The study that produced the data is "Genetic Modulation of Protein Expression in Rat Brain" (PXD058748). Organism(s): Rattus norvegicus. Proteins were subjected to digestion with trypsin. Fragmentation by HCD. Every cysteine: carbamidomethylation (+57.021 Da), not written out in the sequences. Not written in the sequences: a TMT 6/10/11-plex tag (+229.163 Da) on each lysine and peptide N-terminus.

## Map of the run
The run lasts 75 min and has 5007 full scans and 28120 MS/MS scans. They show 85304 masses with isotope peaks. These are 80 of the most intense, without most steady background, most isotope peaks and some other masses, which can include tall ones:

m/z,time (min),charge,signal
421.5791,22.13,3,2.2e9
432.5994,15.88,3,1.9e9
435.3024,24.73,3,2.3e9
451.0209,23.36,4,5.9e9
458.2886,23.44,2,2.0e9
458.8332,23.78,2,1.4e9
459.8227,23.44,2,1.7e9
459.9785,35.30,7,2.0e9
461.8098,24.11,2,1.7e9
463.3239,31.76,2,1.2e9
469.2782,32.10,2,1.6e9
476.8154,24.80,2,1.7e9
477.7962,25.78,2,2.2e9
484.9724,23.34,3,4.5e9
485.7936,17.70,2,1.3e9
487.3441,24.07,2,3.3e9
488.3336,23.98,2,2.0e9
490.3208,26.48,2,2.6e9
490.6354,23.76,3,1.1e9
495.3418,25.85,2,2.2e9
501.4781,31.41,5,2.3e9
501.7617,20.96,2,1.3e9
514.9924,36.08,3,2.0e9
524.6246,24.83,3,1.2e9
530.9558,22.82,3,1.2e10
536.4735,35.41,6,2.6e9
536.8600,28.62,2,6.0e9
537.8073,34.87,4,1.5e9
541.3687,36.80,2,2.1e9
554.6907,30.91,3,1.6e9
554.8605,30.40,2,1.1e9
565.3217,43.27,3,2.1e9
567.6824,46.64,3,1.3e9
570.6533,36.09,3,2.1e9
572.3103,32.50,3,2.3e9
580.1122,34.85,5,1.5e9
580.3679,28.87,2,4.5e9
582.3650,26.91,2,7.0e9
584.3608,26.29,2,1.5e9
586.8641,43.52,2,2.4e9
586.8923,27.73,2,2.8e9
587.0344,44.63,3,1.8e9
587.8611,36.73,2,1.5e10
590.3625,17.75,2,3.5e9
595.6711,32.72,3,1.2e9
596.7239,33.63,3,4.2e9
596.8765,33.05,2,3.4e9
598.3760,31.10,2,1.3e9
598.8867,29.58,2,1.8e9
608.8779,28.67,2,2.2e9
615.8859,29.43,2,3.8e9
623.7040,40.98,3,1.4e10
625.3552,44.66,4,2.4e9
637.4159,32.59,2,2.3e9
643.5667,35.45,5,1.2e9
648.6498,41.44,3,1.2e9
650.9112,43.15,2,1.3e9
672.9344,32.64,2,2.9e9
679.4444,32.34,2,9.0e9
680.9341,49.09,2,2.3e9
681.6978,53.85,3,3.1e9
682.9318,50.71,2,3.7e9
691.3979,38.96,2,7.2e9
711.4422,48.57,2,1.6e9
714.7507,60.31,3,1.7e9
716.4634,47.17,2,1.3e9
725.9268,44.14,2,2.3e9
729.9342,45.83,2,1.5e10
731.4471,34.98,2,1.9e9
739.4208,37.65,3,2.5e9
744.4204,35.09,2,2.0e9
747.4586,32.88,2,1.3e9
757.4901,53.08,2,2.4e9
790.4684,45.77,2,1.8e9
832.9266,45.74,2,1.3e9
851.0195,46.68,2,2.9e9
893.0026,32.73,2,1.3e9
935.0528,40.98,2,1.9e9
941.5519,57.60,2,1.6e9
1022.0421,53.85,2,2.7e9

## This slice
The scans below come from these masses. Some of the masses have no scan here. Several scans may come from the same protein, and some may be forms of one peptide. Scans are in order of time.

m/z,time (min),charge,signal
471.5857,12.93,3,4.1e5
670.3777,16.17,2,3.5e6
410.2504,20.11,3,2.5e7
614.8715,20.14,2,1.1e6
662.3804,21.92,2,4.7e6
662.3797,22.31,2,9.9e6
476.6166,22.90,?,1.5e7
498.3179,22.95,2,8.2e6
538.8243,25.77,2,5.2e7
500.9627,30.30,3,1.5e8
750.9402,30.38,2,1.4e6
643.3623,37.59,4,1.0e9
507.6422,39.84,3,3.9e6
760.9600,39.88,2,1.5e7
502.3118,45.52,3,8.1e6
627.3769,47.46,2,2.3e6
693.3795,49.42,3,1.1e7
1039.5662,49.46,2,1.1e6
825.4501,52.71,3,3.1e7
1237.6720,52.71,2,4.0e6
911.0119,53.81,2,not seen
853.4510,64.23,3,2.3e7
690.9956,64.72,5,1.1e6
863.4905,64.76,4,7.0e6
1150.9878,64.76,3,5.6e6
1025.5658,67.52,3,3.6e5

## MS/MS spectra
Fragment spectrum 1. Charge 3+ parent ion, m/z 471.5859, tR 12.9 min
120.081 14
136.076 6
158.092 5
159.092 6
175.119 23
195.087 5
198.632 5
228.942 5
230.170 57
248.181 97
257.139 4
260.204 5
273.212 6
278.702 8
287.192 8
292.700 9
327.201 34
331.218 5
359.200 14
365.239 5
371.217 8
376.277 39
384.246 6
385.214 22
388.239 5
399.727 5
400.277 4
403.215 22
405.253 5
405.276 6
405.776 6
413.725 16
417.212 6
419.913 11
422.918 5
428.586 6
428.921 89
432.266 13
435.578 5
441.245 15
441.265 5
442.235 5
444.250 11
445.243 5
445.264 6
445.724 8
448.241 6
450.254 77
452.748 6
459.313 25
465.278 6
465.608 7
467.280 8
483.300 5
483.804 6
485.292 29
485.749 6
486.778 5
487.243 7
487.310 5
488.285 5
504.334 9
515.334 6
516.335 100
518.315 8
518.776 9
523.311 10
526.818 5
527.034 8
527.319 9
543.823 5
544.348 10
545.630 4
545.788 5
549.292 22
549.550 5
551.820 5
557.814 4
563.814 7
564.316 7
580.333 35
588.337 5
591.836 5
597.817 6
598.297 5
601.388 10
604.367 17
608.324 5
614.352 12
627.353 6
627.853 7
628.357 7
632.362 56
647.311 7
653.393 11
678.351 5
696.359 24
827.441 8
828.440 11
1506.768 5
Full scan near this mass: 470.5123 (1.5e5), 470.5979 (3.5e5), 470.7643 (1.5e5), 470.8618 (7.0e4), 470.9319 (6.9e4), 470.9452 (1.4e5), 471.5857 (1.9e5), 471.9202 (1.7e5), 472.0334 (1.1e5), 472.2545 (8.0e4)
Potential peptides: {"M[Oxidation]ATFHGM[Oxidation]K": "very likely"}
Protein: Choline kinase alpha (Chka, Q01134)
Labelled peaks: F immonium 120.08; tag ion 230.17; y4-CH4SO²⁺ 327.20; y4²⁺ 359.20; y1 376.28; b2-CH4SO 384.25; b5²⁺ 417.21; b6²⁺ 445.72; b2 448.24; p-CH4SO³⁺ 450.25; y2-CH4SO 459.31; b3-CH4SO 485.29; y7-CH4SO²⁺ 486.78; y3-CH4SO 516.34; y7²⁺ 518.78; y2 523.31; b3 549.29; y3 580.33; b4-CH4SO 632.36; y4-CH4SO 653.39; b4-H2O 678.35; b4 696.36

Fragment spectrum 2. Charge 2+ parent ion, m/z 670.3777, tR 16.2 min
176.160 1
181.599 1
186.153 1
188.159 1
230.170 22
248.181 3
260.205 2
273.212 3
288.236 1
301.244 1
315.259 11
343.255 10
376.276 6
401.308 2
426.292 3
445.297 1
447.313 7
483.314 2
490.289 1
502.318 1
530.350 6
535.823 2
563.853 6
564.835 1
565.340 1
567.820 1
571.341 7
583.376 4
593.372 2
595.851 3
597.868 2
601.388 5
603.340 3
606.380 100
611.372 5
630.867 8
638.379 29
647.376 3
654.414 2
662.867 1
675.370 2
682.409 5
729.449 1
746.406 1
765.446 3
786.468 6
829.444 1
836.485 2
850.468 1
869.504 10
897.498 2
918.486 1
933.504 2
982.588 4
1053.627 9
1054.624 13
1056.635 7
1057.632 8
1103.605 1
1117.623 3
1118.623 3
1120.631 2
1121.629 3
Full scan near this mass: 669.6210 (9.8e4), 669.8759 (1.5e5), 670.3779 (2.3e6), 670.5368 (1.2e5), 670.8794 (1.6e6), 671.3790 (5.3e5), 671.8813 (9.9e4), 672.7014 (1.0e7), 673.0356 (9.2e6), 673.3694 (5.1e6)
Potential peptides: {"LM[Oxidation]GQAM[Oxidation]AK": "very likely"}
Protein: Nitric oxide synthase 1 (Nos1, P29476)
Labelled peaks: tag ion 230.17; a1 315.26; b1 343.26; y1 376.28; b2-CH4SO 426.29; y2 447.31; b3-CH4SO 483.31; b2 490.29; y3-CH4SO 530.35; y4-CH4SO 601.39; b4-CH4SO 611.37; p-CH4SO²⁺ 638.38; y4-H2O 647.38; b4 675.37; b5-CH4SO 682.41; y5-CH4SO 729.45; b5 746.41; y6-CH4SO 786.47; b6-CH4SO 829.44; y6 850.47; y7-CH4SO 933.50

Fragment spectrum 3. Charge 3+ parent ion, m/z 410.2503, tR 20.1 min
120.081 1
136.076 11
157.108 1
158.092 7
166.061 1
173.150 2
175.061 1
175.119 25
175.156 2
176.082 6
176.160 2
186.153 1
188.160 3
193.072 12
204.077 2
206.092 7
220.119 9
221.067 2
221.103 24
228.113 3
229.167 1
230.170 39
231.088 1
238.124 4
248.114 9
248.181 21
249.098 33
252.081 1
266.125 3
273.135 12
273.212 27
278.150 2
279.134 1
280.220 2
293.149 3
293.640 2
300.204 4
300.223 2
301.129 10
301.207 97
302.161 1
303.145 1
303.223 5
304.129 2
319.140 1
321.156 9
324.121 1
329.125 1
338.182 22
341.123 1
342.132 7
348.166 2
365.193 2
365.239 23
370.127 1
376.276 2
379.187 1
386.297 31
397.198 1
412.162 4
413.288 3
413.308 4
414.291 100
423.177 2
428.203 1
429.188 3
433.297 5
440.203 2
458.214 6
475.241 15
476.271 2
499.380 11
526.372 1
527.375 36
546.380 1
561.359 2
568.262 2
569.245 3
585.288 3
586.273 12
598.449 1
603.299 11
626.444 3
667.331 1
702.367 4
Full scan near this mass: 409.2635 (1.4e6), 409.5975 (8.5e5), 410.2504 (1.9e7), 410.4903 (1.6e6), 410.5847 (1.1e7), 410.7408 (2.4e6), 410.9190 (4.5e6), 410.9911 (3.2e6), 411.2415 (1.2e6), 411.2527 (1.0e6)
Potential peptides: {"ALLVQHYR": "near certain"}
Protein: UDP-N-acetylhexosamine pyrophosphorylase-like protein 1 (Uap1l1, B5DEH4)
Labelled peaks: Y immonium 136.08; y1-H2O 157.11; y1-NH3 158.09; y1 175.12; tag ion 230.17; y3²⁺ 238.12; int(QH) 266.13; int(HY-CO) 273.14; a1 273.21; y4-NH3²⁺ 293.64; int(HY) 301.13; b1 301.21; y2-NH3 321.16; y2 338.18; int(VQH) 365.19; a2 386.30; b2 414.29; int(QHY) 429.19; y3-NH3 458.21; y3 475.24; a3 499.38; b3 527.38; y4-H2O 585.29; y4-NH3 586.27; a4 598.45; y4 603.30; b4 626.44; y5 702.37

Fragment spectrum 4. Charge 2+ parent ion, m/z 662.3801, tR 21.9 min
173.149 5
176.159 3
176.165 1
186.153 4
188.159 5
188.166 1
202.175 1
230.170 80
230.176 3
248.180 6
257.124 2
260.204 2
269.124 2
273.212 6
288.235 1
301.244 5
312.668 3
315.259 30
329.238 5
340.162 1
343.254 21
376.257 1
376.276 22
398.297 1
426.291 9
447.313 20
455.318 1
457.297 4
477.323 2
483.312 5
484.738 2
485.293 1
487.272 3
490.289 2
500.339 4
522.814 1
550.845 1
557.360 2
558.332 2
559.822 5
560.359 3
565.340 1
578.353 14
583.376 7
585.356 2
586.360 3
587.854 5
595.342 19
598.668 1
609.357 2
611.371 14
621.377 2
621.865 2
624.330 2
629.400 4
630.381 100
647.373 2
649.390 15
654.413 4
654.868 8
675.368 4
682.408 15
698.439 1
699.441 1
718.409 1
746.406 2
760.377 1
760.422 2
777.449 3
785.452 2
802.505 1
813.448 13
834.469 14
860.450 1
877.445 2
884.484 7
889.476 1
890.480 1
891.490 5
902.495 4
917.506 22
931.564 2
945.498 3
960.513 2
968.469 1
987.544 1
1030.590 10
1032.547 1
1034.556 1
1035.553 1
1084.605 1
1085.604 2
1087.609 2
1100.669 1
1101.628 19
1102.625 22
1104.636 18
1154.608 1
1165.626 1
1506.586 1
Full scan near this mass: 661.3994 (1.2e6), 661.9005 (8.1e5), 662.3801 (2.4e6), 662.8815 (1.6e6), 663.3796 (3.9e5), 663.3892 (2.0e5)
Against scan 2, this peptide measures about 16.00 Da lighter. The peaks in common include scan 2's b1, b2, b4, b5, y1 and y2. Moved by the same mass: scan 2's y6 to 834.47.
Potential peptides: {"LM[Oxidation]GQAMAK": "near certain"}
Protein: Nitric oxide synthase 1 (Nos1, P29476)
Labelled peaks: tag ion 230.17; int(GQA) 257.12; a1 315.26; b1 343.25; y1 376.28; b2-CH4SO 426.29; y2 447.31; b3-CH4SO 483.31; b2 490.29; y3 578.35; b4-CH4SO 611.37; p-CH4SO²⁺ 630.38; a4 647.37; y4 649.39; b4 675.37; b5-CH4SO 682.41; a5 718.41; b5 746.41; y5-NH3 760.42; y5 777.45; b6-CH4SO 813.45; y6 834.47; b6 877.45; b7-CH4SO 884.48; y7-CH4SO 917.51

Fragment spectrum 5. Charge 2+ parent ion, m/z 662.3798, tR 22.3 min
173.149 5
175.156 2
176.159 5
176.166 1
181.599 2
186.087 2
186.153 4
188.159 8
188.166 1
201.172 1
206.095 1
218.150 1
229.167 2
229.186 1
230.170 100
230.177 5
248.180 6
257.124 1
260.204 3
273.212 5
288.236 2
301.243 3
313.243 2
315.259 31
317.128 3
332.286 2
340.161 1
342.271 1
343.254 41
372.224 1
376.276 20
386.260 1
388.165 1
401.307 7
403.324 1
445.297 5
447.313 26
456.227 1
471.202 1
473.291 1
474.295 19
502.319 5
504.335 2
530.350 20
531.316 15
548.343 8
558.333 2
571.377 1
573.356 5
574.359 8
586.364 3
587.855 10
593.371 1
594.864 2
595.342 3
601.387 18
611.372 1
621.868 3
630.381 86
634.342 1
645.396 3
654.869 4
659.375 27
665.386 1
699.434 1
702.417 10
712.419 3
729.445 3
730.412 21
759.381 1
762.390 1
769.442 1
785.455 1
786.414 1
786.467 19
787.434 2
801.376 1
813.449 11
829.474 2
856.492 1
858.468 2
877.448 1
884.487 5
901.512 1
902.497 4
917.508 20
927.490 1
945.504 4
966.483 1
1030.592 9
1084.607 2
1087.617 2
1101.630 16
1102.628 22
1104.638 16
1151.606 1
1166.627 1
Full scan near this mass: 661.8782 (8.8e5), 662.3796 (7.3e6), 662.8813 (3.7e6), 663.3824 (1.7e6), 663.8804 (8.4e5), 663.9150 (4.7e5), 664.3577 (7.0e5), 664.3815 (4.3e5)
The same precursor as scan 4 and at about the same time. A modification may sit on another residue here, which would move the fragments between the two sites. The peaks in common include scan 4's b1, b6, y1 and y2.
Potential peptides: {"LMGQAM[Oxidation]AK": "near certain"}
Protein: Nitric oxide synthase 1 (Nos1, P29476)
Labelled peaks: tag ion 230.17; int(GQA) 257.12; a1 315.26; int(MGQ) 317.13; b1 343.25; y1 376.28; int(MGQA) 388.17; y2 447.31; b2 474.30; y3-CH4SO 530.35; b3 531.32; y4-CH4SO 601.39; p-CH4SO²⁺ 630.38; b4 659.38; y4 665.39; a5 702.42; y5-CH4SO 729.45; b5 730.41; y6-CH4SO 786.47; b6-CH4SO 813.45; b6 877.45; b7-CH4SO 884.49; y7-CH4SO 917.51

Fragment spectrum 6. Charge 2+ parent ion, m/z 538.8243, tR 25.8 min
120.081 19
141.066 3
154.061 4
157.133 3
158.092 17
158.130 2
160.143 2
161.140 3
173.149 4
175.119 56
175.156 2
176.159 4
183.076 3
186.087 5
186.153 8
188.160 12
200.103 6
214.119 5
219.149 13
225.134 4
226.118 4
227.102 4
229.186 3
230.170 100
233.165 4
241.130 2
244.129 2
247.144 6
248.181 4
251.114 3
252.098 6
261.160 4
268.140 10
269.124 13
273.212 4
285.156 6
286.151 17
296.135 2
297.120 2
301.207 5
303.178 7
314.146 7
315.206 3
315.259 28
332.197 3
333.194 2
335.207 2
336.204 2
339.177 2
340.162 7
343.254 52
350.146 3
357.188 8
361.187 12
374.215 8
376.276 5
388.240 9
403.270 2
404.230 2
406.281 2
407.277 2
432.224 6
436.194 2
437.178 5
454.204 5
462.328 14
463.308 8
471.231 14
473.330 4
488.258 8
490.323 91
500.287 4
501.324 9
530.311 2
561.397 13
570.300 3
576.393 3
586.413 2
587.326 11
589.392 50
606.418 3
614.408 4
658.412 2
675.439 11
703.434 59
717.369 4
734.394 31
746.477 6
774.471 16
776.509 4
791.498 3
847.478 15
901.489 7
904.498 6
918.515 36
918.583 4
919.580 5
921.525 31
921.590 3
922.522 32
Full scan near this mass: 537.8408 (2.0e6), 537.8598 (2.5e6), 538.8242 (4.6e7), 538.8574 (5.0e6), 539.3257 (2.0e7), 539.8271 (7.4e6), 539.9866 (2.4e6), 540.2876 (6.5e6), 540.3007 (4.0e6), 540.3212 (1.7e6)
Potential peptides: {"LFVNAQR": "near certain"}
Protein: Rab3 GTPase-activating protein catalytic subunit (Fragments) (Rab3gap1, P69735)
Labelled peaks: F immonium 120.08; y1-NH3 158.09; y1 175.12; int(NA) 186.09; int(AQ) 200.10; int(VN) 214.12; int(FV-CO) 219.15; tag ion 230.17; int(FV) 247.14; int(VNA) 285.16; y2-NH3 286.15; y2 303.18; int(NAQ) 314.15; a1 315.26; b1 343.25; y3-NH3 357.19; int(FVN) 361.19; y3 374.22; int(FVNA) 432.22; a2 462.33; y4-NH3 471.23; y4 488.26; b2 490.32; p-NH3²⁺ 530.31; a3 561.40; y5-NH3 570.30; y5 587.33; b3 589.39; a4 675.44; b4 703.43; y6-NH3 717.37; y6 734.39; a5 746.48; b5 774.47

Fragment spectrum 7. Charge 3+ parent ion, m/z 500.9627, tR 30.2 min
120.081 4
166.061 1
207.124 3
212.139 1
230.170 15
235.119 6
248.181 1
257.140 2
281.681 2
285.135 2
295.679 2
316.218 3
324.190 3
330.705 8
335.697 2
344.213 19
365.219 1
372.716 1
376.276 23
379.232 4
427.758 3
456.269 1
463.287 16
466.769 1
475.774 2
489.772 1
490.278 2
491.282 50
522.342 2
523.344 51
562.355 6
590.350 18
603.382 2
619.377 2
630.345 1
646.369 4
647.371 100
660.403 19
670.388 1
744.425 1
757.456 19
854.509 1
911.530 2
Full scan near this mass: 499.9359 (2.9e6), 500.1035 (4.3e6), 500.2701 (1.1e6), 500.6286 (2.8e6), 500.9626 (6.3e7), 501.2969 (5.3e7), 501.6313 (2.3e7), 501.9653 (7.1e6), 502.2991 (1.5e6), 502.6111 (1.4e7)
Potential peptides: {"NFVGPPHFK": "near certain"}
Protein: Cytoplasmic FMR1-interacting protein (Cyfip2, A0A0G2JT63)
Labelled peaks: F immonium 120.08; int(PH-CO) 207.12; tag ion 230.17; int(PH) 235.12; int(HF-CO) 257.14; int(HF) 285.14; a1 316.22; y3²⁺ 330.71; b1 344.21; y1 376.28; y4²⁺ 379.23; y5²⁺ 427.76; y6²⁺ 456.27; a2 463.29; b7²⁺ 489.77; b2 491.28; y2 523.34; a3 562.36; b3 590.35; a4 619.38; b4-NH3 630.35; b4 647.37; y3 660.40; b5 744.43; y4 757.46; y5 854.51; y6 911.53

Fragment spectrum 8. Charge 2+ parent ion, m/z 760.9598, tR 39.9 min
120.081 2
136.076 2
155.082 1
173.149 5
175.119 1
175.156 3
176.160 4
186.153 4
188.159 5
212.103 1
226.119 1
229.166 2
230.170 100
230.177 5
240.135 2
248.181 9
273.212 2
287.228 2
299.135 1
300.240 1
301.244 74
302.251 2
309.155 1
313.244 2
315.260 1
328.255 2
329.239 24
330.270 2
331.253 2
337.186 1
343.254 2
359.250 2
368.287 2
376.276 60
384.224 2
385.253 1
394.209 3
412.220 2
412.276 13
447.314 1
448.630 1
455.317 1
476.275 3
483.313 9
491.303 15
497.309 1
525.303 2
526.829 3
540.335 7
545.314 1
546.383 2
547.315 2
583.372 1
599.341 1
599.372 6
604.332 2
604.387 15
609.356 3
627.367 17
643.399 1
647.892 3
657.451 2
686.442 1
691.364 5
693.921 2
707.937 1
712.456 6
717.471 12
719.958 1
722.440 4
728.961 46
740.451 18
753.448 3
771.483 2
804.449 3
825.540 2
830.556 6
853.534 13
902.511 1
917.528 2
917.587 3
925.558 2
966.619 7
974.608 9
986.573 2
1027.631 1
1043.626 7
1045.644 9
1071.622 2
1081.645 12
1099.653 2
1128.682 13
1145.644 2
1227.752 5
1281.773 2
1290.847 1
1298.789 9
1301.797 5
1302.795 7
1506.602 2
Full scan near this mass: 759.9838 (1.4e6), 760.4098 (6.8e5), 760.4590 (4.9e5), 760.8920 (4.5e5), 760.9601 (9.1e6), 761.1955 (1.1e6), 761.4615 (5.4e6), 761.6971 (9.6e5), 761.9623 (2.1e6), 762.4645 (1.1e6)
Potential peptides: {"VM[Oxidation]AGSLLLDK": "near certain"}
Protein: a variant or close relative of Cytoplasmic FMR1-interacting protein (Cyfip2, A0A0G2JT63)
Labelled peaks: tag ion 230.17; a1 301.24; b1 329.24; y1-NH3 359.25; y1 376.28; b2-CH4SO 412.28; b2 476.28; b3-CH4SO 483.31; y2 491.30; b4-CH4SO 540.34; b3 547.32; b4 604.33; y3 604.39; b5-CH4SO 627.37; b5 691.36; y4 717.47; p-CH4SO²⁺ 728.96; b6-CH4SO 740.45; b6 804.45; y5 830.56; b7-CH4SO 853.53; b7 917.53; y6 917.59; b8-CH4SO 966.62; y7 974.61; y8-H2O 1027.63; y8 1045.64; b9-CH4SO 1081.65; y9-CH4SO 1128.68; b9 1145.64

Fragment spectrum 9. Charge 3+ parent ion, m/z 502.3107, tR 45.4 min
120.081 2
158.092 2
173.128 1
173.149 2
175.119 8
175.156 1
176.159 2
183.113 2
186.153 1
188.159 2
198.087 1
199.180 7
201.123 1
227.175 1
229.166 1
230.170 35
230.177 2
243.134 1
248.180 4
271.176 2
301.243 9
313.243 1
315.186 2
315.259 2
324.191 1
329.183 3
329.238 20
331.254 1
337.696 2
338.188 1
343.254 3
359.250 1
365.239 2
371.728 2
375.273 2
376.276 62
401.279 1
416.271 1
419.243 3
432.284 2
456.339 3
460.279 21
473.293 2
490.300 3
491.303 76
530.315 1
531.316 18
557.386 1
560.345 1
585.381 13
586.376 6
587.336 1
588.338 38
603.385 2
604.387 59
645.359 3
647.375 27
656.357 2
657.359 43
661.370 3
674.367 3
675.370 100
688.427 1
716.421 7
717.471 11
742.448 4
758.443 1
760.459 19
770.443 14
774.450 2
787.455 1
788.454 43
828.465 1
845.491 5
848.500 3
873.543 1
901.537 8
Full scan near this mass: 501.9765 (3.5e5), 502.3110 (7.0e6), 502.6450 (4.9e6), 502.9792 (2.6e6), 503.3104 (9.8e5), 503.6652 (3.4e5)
Compared with scan 8, this peptide measures about 15.99 Da lighter. Shared peaks include scan 8's b1, y1, y2, y3 and y4. Moved by the same mass: scan 8's b2 to 460.28, b3 to 531.32, b4 to 588.34, b5 to 675.37, b6 to 788.45.
Potential peptides: {"VMAGSLLLDK": "near certain"}
Protein: a variant or close relative of Cytoplasmic FMR1-interacting protein (Cyfip2, A0A0G2JT63)
Labelled peaks: int(SL-CO) 173.13; int(SL-H2O) 183.11; int(LL-CO) 199.18; int(SL) 201.12; int(LL) 227.18; tag ion 230.17; a1 301.24; int(AGSL) 329.18; b1 329.24; y1-NH3 359.25; y1 376.28; a2 432.28; b2 460.28; y2-H2O 473.29; y2 491.30; b3 531.32; a4 560.35; y3-H2O 586.38; b4 588.34; y3 604.39; a5 647.38; b5-H2O 657.36; b5 675.37; y4 717.47; a6 760.46; b6-H2O 770.44; b6 788.45; a7 873.54; b7 901.54

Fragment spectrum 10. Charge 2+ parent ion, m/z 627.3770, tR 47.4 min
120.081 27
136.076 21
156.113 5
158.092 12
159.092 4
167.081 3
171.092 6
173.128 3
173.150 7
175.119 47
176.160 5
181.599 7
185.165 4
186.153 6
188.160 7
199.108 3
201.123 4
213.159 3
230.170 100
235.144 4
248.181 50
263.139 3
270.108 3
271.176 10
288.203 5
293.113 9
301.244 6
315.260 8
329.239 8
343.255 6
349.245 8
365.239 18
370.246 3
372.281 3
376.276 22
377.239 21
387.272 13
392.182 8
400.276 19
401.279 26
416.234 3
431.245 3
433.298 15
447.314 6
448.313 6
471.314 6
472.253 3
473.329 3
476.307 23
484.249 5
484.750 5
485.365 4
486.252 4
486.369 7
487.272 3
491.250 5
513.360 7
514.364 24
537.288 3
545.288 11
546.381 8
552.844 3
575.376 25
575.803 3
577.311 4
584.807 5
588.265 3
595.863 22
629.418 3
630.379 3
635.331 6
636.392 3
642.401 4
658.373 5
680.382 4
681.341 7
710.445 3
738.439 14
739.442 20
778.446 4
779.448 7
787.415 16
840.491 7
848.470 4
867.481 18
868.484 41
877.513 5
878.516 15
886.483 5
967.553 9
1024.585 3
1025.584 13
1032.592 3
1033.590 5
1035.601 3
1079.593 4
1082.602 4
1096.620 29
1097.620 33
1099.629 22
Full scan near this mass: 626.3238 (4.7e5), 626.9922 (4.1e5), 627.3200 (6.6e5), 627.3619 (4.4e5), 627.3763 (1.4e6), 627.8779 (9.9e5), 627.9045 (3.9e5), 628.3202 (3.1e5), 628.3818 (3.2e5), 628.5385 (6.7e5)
Potential peptides: {"FVVYEVLR": "near certain"}
Protein: a variant or close relative of UDP-N-acetylhexosamine pyrophosphorylase-like protein 1 (Uap1l1, B5DEH4)
Labelled peaks: F immonium 120.08; Y immonium 136.08; y1-NH3 158.09; y1 175.12; tag ion 230.17; y2-NH3 271.18; y2 288.20; a1 349.25; y3-NH3 370.25; b1 377.24; y3 387.27; int(VYE) 392.18; a2 448.31; b2 476.31; int(VVYE) 491.25; b3 575.38; a4 710.45; b4 738.44; y6 778.45; b5 867.48; y7 877.51

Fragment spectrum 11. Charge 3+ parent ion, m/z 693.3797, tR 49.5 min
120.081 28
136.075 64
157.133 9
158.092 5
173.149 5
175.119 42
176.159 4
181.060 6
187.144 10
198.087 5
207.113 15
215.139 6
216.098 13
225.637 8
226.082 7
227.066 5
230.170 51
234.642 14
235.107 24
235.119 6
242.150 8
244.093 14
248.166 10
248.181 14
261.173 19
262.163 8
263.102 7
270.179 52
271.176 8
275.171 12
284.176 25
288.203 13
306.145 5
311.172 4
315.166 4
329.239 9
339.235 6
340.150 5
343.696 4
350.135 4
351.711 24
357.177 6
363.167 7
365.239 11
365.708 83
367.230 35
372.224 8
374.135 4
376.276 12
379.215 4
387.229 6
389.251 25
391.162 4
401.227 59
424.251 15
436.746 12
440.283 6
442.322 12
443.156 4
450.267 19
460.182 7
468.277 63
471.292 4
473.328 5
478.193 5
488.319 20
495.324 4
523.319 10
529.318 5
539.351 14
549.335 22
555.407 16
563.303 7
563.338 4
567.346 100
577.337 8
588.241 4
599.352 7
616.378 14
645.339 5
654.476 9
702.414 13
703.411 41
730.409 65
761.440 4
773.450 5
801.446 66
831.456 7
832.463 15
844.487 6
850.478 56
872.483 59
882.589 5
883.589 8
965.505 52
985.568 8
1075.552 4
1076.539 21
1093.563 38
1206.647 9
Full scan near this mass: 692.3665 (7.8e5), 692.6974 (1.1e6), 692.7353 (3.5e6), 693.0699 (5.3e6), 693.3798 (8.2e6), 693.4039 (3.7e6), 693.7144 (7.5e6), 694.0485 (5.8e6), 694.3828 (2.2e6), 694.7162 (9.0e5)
Potential peptides: {"HTVYAALQDFSQVTLR": "near certain"}
Protein: a variant or close relative of Cytoplasmic FMR1-interacting protein (Cyfip2, A0A0G2JT63)
Labelled peaks: F immonium 120.08; Y immonium 136.08; y1-NH3 158.09; y1 175.12; int(TL-CO) 187.14; int(SQ-H2O) 198.09; int(YA-CO) 207.11; int(TL) 215.14; int(SQ) 216.10; b2-H2O²⁺ 225.64; tag ion 230.17; b2²⁺ 234.64; int(YA) 235.11; int(LQ) 242.15; int(QD) 244.09; int(DF) 263.10; y2-NH3 271.18; b3-H2O²⁺ 275.17; b3²⁺ 284.18; y2 288.20; int(YAA) 306.15; int(SQV) 315.17; a1 339.24; y6-NH3²⁺ 343.70; int(DFS) 350.14; int(LQD) 357.18; int(FSQ) 363.17; b4²⁺ 365.71; b1 367.23; y3-NH3 372.22; y3 389.25; int(QDF) 391.16; b5²⁺ 401.23; b6²⁺ 436.75; a2 440.28; b2-H2O 450.27; b2 468.28; y4-NH3 471.29; int(QDFS) 478.19; y4 488.32; a3 539.35; b3-H2O 549.34; b3 567.35; y5-NH3 599.35; y5 616.38; a4 702.41; y6 703.41; b4 730.41; a5 773.45; b5 801.45; y7-H2O 832.46; a6 844.49; y7 850.48; b6 872.48; y8 965.51; b7 985.57; y9-H2O 1075.55; y9-NH3 1076.54; y9 1093.56; y10 1206.65

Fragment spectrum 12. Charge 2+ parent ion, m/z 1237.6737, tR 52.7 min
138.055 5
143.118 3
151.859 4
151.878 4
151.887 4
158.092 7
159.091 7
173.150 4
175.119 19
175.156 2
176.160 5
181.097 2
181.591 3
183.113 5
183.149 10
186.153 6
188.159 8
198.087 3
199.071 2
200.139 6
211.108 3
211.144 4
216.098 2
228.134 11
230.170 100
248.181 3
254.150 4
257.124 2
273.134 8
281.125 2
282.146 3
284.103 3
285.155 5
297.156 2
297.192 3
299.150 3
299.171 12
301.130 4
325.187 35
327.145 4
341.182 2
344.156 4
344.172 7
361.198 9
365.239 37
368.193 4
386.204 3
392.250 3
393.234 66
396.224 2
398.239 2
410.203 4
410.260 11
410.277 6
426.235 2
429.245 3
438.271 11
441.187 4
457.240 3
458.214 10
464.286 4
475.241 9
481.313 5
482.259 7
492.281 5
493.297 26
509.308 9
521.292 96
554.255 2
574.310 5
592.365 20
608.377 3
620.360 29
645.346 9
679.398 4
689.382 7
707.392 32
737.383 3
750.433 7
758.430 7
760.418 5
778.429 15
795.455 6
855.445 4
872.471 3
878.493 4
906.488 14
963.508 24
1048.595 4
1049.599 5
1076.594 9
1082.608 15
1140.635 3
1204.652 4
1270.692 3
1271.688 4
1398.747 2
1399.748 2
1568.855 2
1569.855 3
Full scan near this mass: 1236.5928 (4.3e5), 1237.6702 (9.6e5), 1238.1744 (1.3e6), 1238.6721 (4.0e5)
Potential peptides: {"YQVSAQGIQSTPLNLAVNWR": "near certain"}
Protein: SH3-containing GRB2-like protein 3-interacting protein 1 (Sgip1, P0DJJ3)
Labelled peaks: y1-NH3 158.09; W immonium 159.09; y1 175.12; int(PL-CO) 183.15; int(QS-H2O) 198.09; int(QV-CO) 200.14; int(PL) 211.14; int(QS) 216.10; int(QV) 228.13; tag ion 230.17; int(AQG) 257.12; int(NW-CO) 273.13; int(AVN) 285.16; int(QGI) 299.17; int(NW) 301.13; int(PLN) 325.19; int(SAQG) 344.16; y2-NH3 344.17; y2 361.20; a1 365.24; int(QVSA) 386.20; b1 393.23; int(NLAV) 398.24; int(TPLN) 426.24; int(PLNL) 438.27; y3-NH3 458.21; y3 475.24; a2 493.30; int(PLNLA) 509.31; b2 521.29; y4 574.31; a3 592.37; int(PLNLAV) 608.38; b3 620.36; y5 645.35; a4 679.40; b4-H2O 689.38; b4 707.39; a5 750.43; y6 758.43; b5-H2O 760.42; b5 778.43; y7-NH3 855.45; y7 872.47; a6 878.49; b6 906.49; b7 963.51; a8 1048.60; a8+i 1049.60; b8 1076.59; y9 1082.61; b9 1204.65; y11 1270.69; y11+i 1271.69; y12 1398.75; y12+i 1399.75; y14 1568.86; y14+i 1569.86

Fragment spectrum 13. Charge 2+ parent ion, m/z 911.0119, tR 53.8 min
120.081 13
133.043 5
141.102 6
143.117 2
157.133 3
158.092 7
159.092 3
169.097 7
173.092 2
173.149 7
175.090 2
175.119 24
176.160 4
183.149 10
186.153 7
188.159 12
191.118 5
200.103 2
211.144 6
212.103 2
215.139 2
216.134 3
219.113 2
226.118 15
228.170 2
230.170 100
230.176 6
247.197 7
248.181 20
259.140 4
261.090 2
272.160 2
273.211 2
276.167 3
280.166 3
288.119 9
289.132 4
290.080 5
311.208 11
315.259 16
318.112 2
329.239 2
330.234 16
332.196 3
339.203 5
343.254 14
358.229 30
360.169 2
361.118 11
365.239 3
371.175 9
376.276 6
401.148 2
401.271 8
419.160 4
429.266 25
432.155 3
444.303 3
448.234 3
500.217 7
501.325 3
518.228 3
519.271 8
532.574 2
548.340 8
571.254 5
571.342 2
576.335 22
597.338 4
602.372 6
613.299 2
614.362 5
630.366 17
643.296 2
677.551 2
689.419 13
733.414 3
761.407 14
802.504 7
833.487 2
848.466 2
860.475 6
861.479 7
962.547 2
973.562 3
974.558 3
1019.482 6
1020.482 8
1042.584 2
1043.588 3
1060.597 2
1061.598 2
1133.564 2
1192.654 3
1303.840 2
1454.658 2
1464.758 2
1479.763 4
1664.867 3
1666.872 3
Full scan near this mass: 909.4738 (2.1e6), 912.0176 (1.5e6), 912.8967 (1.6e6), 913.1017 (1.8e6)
Potential peptides: {"ITGEMVLSFPAGITR": "near certain"}
Protein: SH3-containing GRB2-like protein 3-interacting protein 1 (Sgip1, P0DJJ3)
Labelled peaks: F immonium 120.08; y1-NH3 158.09; y1 175.12; int(PAG) 226.12; tag ion 230.17; y2-NH3 259.14; int(GIT) 272.16; y2 276.17; int(TGE) 288.12; a1 315.26; int(GEM) 318.11; int(PAGI) 339.20; b1 343.25; int(TGEM) 419.16; b2 444.30; b3 501.33; y6-NH3 597.34; a4 602.37; y6 614.36; b4 630.37; a5 733.41; b5 761.41; y8 848.47; b6 860.48; b7 973.56; b7+i 974.56; b8-H2O 1042.58; y10-NH3 1043.59; b8 1060.60; b8+i 1061.60
Another precursor seems to contribute: QAFLLPICEAAAMR/2 at m/z 910.49, with b2 429.27; y4 448.23; y5 519.27; b3 576.34; b4 689.42; b5 802.50

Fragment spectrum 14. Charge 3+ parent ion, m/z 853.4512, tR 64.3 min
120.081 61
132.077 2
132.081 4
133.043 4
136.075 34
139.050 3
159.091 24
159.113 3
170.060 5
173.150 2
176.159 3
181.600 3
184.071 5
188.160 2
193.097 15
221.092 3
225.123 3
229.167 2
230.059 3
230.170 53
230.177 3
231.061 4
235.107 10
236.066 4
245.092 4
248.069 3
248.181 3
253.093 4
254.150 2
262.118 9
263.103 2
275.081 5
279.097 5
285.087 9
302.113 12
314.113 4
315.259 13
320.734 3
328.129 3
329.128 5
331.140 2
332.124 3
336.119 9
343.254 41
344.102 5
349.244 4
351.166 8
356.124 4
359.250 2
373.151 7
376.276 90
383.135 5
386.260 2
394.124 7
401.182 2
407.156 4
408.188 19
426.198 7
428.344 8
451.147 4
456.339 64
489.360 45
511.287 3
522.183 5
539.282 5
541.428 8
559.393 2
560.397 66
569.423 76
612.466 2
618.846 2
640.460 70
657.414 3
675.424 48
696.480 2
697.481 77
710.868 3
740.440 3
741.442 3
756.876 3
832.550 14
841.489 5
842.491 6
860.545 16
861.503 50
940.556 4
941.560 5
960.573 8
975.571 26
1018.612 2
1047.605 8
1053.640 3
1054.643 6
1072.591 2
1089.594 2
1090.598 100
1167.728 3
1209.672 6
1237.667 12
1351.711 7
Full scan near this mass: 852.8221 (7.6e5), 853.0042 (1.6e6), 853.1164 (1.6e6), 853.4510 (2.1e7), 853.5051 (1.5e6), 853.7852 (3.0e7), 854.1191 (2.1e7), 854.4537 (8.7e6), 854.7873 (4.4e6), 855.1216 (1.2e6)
Potential peptides: {"LLLAGYDDFNCSVWDALK": "near certain"}
Protein: Guanine nucleotide-binding protein subunit beta-4 (Gnb4, O35353)
Labelled peaks: F immonium 120.08; C(cam) immonium 133.04; Y immonium 136.08; W immonium 159.09; int(GY-CO) 193.10; int(GY) 221.09; int(CS-H2O) 230.06; tag ion 230.17; int(DD) 231.06; int(DF-CO) 235.11; int(CS) 248.07; int(FN) 262.12; int(DF) 263.10; int(NC) 275.08; int(YD) 279.10; int(WD) 302.11; a1 315.26; int(GYD) 336.12; b1 343.25; y1-NH3 359.25; int(WDA) 373.15; y1 376.28; int(YDD) 394.12; int(VWD) 401.18; int(AGYD) 407.16; a2 428.34; int(GYDD) 451.15; b2 456.34; y2 489.36; a3 541.43; y3 560.40; b3 569.42; a4 612.47; b4 640.46; y4-H2O 657.41; y4 675.42; b5 697.48; a6 832.55; b6 860.55; y5 861.50; y6 960.57; b7 975.57; y7 1047.61; b8-H2O 1072.59; b8 1090.60; a9 1209.67; b9 1237.67; b10 1351.71

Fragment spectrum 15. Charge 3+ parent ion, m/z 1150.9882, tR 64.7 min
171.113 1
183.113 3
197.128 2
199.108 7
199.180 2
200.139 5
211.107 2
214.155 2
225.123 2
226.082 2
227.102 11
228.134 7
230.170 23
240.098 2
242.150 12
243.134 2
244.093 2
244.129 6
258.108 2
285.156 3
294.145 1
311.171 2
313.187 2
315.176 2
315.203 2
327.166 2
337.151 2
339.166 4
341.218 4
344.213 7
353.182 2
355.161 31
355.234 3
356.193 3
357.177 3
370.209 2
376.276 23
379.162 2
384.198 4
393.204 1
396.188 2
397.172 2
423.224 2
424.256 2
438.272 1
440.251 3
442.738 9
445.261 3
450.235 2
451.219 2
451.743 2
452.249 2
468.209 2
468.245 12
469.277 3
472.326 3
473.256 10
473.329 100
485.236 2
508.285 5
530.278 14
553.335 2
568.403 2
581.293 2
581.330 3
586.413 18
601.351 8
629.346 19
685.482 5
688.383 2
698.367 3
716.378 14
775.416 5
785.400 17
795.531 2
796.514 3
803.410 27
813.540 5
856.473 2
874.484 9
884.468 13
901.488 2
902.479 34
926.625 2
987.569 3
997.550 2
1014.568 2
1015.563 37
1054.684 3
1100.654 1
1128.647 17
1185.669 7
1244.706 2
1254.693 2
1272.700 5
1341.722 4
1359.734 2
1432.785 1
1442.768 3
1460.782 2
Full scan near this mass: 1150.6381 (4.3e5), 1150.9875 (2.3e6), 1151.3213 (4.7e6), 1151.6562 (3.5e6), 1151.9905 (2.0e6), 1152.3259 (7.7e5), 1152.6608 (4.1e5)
Potential peptides: {"NEGVSSVLLGSSTPEQLIENLGAIQVLPK": "near certain"}
Protein: Voltage-gated potassium channel subunit beta-1 (Kcnab1, P63144)
Labelled peaks: int(LG) 171.11; int(TP) 199.11; int(NL-CO) 200.14; int(QL-CO) 214.16; int(IE-H2O) 225.12; int(EN-H2O) 226.08; int(PE) 227.10; int(NL) 228.13; tag ion 230.17; int(EQ-H2O) 240.10; int(QL) 242.15; int(IE) 243.13; int(EN) 244.09; int(GVS) 244.13; int(EQ) 258.11; int(NLG) 285.16; int(AIQ) 313.19; int(PEQ-H2O) 337.15; int(IEN-H2O) 339.17; int(IQV) 341.22; b1 344.21; int(PEQ) 355.16; int(QLI) 355.23; int(NLGA) 356.19; int(IEN) 357.18; int(GAIQ) 370.21; y1 376.28; int(QVLP) 438.27; a2 445.26; int(PEQL) 468.25; b2 473.26; y2 473.33; b3 530.28; y3-H2O 568.40; int(PEQLI) 581.33; y3 586.41; a4 601.35; b4 629.35; y4 685.48; a5 688.38; b5-H2O 698.37; b5 716.38; a6 775.42; b6-H2O 785.40; y5-NH3 796.51; b6 803.41; y5 813.54; a7 874.48; b7-H2O 884.47; b7 902.48; y6 926.63; a8 987.57; b8-H2O 997.55; b8 1015.56; y8 1054.68; a9 1100.65; b9 1128.65; b10 1185.67; a11 1244.71; b11-H2O 1254.69; b11 1272.70; b12-H2O 1341.72; b12 1359.73; a13 1432.79; b13-H2O 1442.77; b13 1460.78

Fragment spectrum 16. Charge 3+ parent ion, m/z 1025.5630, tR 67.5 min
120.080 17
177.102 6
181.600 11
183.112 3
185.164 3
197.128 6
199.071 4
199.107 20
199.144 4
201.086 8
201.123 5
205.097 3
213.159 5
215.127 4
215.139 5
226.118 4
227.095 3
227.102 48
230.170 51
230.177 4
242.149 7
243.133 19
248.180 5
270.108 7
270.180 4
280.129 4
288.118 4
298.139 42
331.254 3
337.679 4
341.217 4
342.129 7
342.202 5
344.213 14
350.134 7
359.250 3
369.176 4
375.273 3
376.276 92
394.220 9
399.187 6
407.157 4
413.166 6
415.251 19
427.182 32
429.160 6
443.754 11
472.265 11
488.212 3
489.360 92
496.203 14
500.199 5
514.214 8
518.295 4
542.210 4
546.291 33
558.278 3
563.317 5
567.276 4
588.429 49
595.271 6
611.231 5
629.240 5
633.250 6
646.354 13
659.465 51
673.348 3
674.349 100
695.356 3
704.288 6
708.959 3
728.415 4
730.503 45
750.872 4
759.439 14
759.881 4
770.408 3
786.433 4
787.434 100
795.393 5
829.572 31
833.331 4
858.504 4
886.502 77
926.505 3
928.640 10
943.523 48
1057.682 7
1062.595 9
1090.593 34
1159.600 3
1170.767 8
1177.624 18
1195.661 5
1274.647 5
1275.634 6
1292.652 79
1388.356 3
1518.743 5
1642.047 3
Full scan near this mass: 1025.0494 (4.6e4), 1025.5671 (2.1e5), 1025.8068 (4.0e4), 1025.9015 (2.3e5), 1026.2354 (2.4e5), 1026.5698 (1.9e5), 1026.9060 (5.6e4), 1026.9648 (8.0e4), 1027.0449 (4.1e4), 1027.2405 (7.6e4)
Potential peptides: {"NAMQIVGFSDPEAESVLEVVAAVLK": "near certain"}
Protein: Unconventional myosin-Ib (Myo1b, Q05096)
Labelled peaks: F immonium 120.08; int(GF-CO) 177.10; int(IV-CO) 185.16; int(PE-CO) 199.11; int(VV) 199.14; int(EA) 201.09; int(GF) 205.10; int(IV) 213.16; int(LE-CO) 215.14; int(PE) 227.10; tag ion 230.17; int(QI) 242.15; int(LE) 243.13; int(AES-H2O) 270.11; int(IVG) 270.18; int(PEA-H2O) 280.13; int(AES) 288.12; int(PEA) 298.14; int(QIV) 341.22; int(DPE) 342.13; int(VLE) 342.20; b1 344.21; int(FSD) 350.13; y1-NH3 359.25; y1 376.28; int(GFSD) 407.16; int(DPEA) 413.17; b2 415.25; int(PEAE) 427.18; int(SDPE) 429.16; y2 489.36; int(PEAES) 514.21; a3 518.30; b3 546.29; y3 588.43; a4 646.35; y4 659.47; b4 674.35; y5 730.50; a5 759.44; b5-NH3 770.41; b5 787.43; y6 829.57; a6 858.50; b6 886.50; b7-NH3 926.51; y7 928.64; b7 943.52; y8 1057.68; a8 1062.60; b8 1090.59; y9 1170.77; b9 1177.62; b10-H2O 1274.65; b10-NH3 1275.63; b10 1292.65; b12 1518.74

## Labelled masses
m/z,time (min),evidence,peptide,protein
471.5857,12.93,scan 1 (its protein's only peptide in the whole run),M[Oxidation]ATFHGM[Oxidation]K,Chka (rests on one peptide)
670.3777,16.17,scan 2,LM[Oxidation]GQAM[Oxidation]AK,Nos1
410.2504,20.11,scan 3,ALLVQHYR,Uap1l1
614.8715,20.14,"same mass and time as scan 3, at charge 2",ALLVQHYR,Uap1l1
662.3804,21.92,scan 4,LM[Oxidation]GQAMAK,Nos1
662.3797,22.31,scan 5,LMGQAM[Oxidation]AK,Nos1
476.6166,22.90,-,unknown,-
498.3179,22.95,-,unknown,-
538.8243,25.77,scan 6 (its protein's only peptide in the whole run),LFVNAQR,Rab3gap1 (rests on one peptide)
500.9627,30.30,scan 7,NFVGPPHFK,Cyfip2
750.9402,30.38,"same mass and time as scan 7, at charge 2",NFVGPPHFK,Cyfip2
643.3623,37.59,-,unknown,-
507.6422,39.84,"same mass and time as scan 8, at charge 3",VM[Oxidation]AGSLLLDK,a variant or close relative of Cyfip2
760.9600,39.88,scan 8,VM[Oxidation]AGSLLLDK,a variant or close relative of Cyfip2
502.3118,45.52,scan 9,VMAGSLLLDK,a variant or close relative of Cyfip2
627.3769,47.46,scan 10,FVVYEVLR,a variant or close relative of Uap1l1
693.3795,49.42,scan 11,HTVYAALQDFSQVTLR,a variant or close relative of Cyfip2
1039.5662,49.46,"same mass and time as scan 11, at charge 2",HTVYAALQDFSQVTLR,a variant or close relative of Cyfip2
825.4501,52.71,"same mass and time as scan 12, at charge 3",YQVSAQGIQSTPLNLAVNWR,Sgip1
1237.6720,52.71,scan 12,YQVSAQGIQSTPLNLAVNWR,Sgip1
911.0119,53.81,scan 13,ITGEMVLSFPAGITR,Sgip1
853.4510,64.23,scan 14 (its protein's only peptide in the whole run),LLLAGYDDFNCSVWDALK,Gnb4 (rests on one peptide)
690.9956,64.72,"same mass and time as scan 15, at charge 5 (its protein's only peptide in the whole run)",NEGVSSVLLGSSTPEQLIENLGAIQVLPK,Kcnab1 (rests on one peptide)
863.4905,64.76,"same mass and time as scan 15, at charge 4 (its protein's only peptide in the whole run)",NEGVSSVLLGSSTPEQLIENLGAIQVLPK,Kcnab1 (rests on one peptide)
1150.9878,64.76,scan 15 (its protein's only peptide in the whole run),NEGVSSVLLGSSTPEQLIENLGAIQVLPK,Kcnab1 (rests on one peptide)
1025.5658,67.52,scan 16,NAMQIVGFSDPEAESVLEVVAAVLK,Myo1b

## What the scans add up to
- Scans 3 and 10: 2 peptides of UDP-N-acetylhexosamine pyrophosphorylase-like protein 1 (Uap1l1, B5DEH4) or of its close relatives.
- Scans 7, 8, 9 and 11: 3 peptides of Cytoplasmic FMR1-interacting protein (Cyfip2, A0A0G2JT63) or of its close relatives.
- Scans 12 and 13: 2 peptides of SH3-containing GRB2-like protein 3-interacting protein 1 (Sgip1, P0DJJ3). These scans cover residues 585-599 and 675-694 of its 827 residues.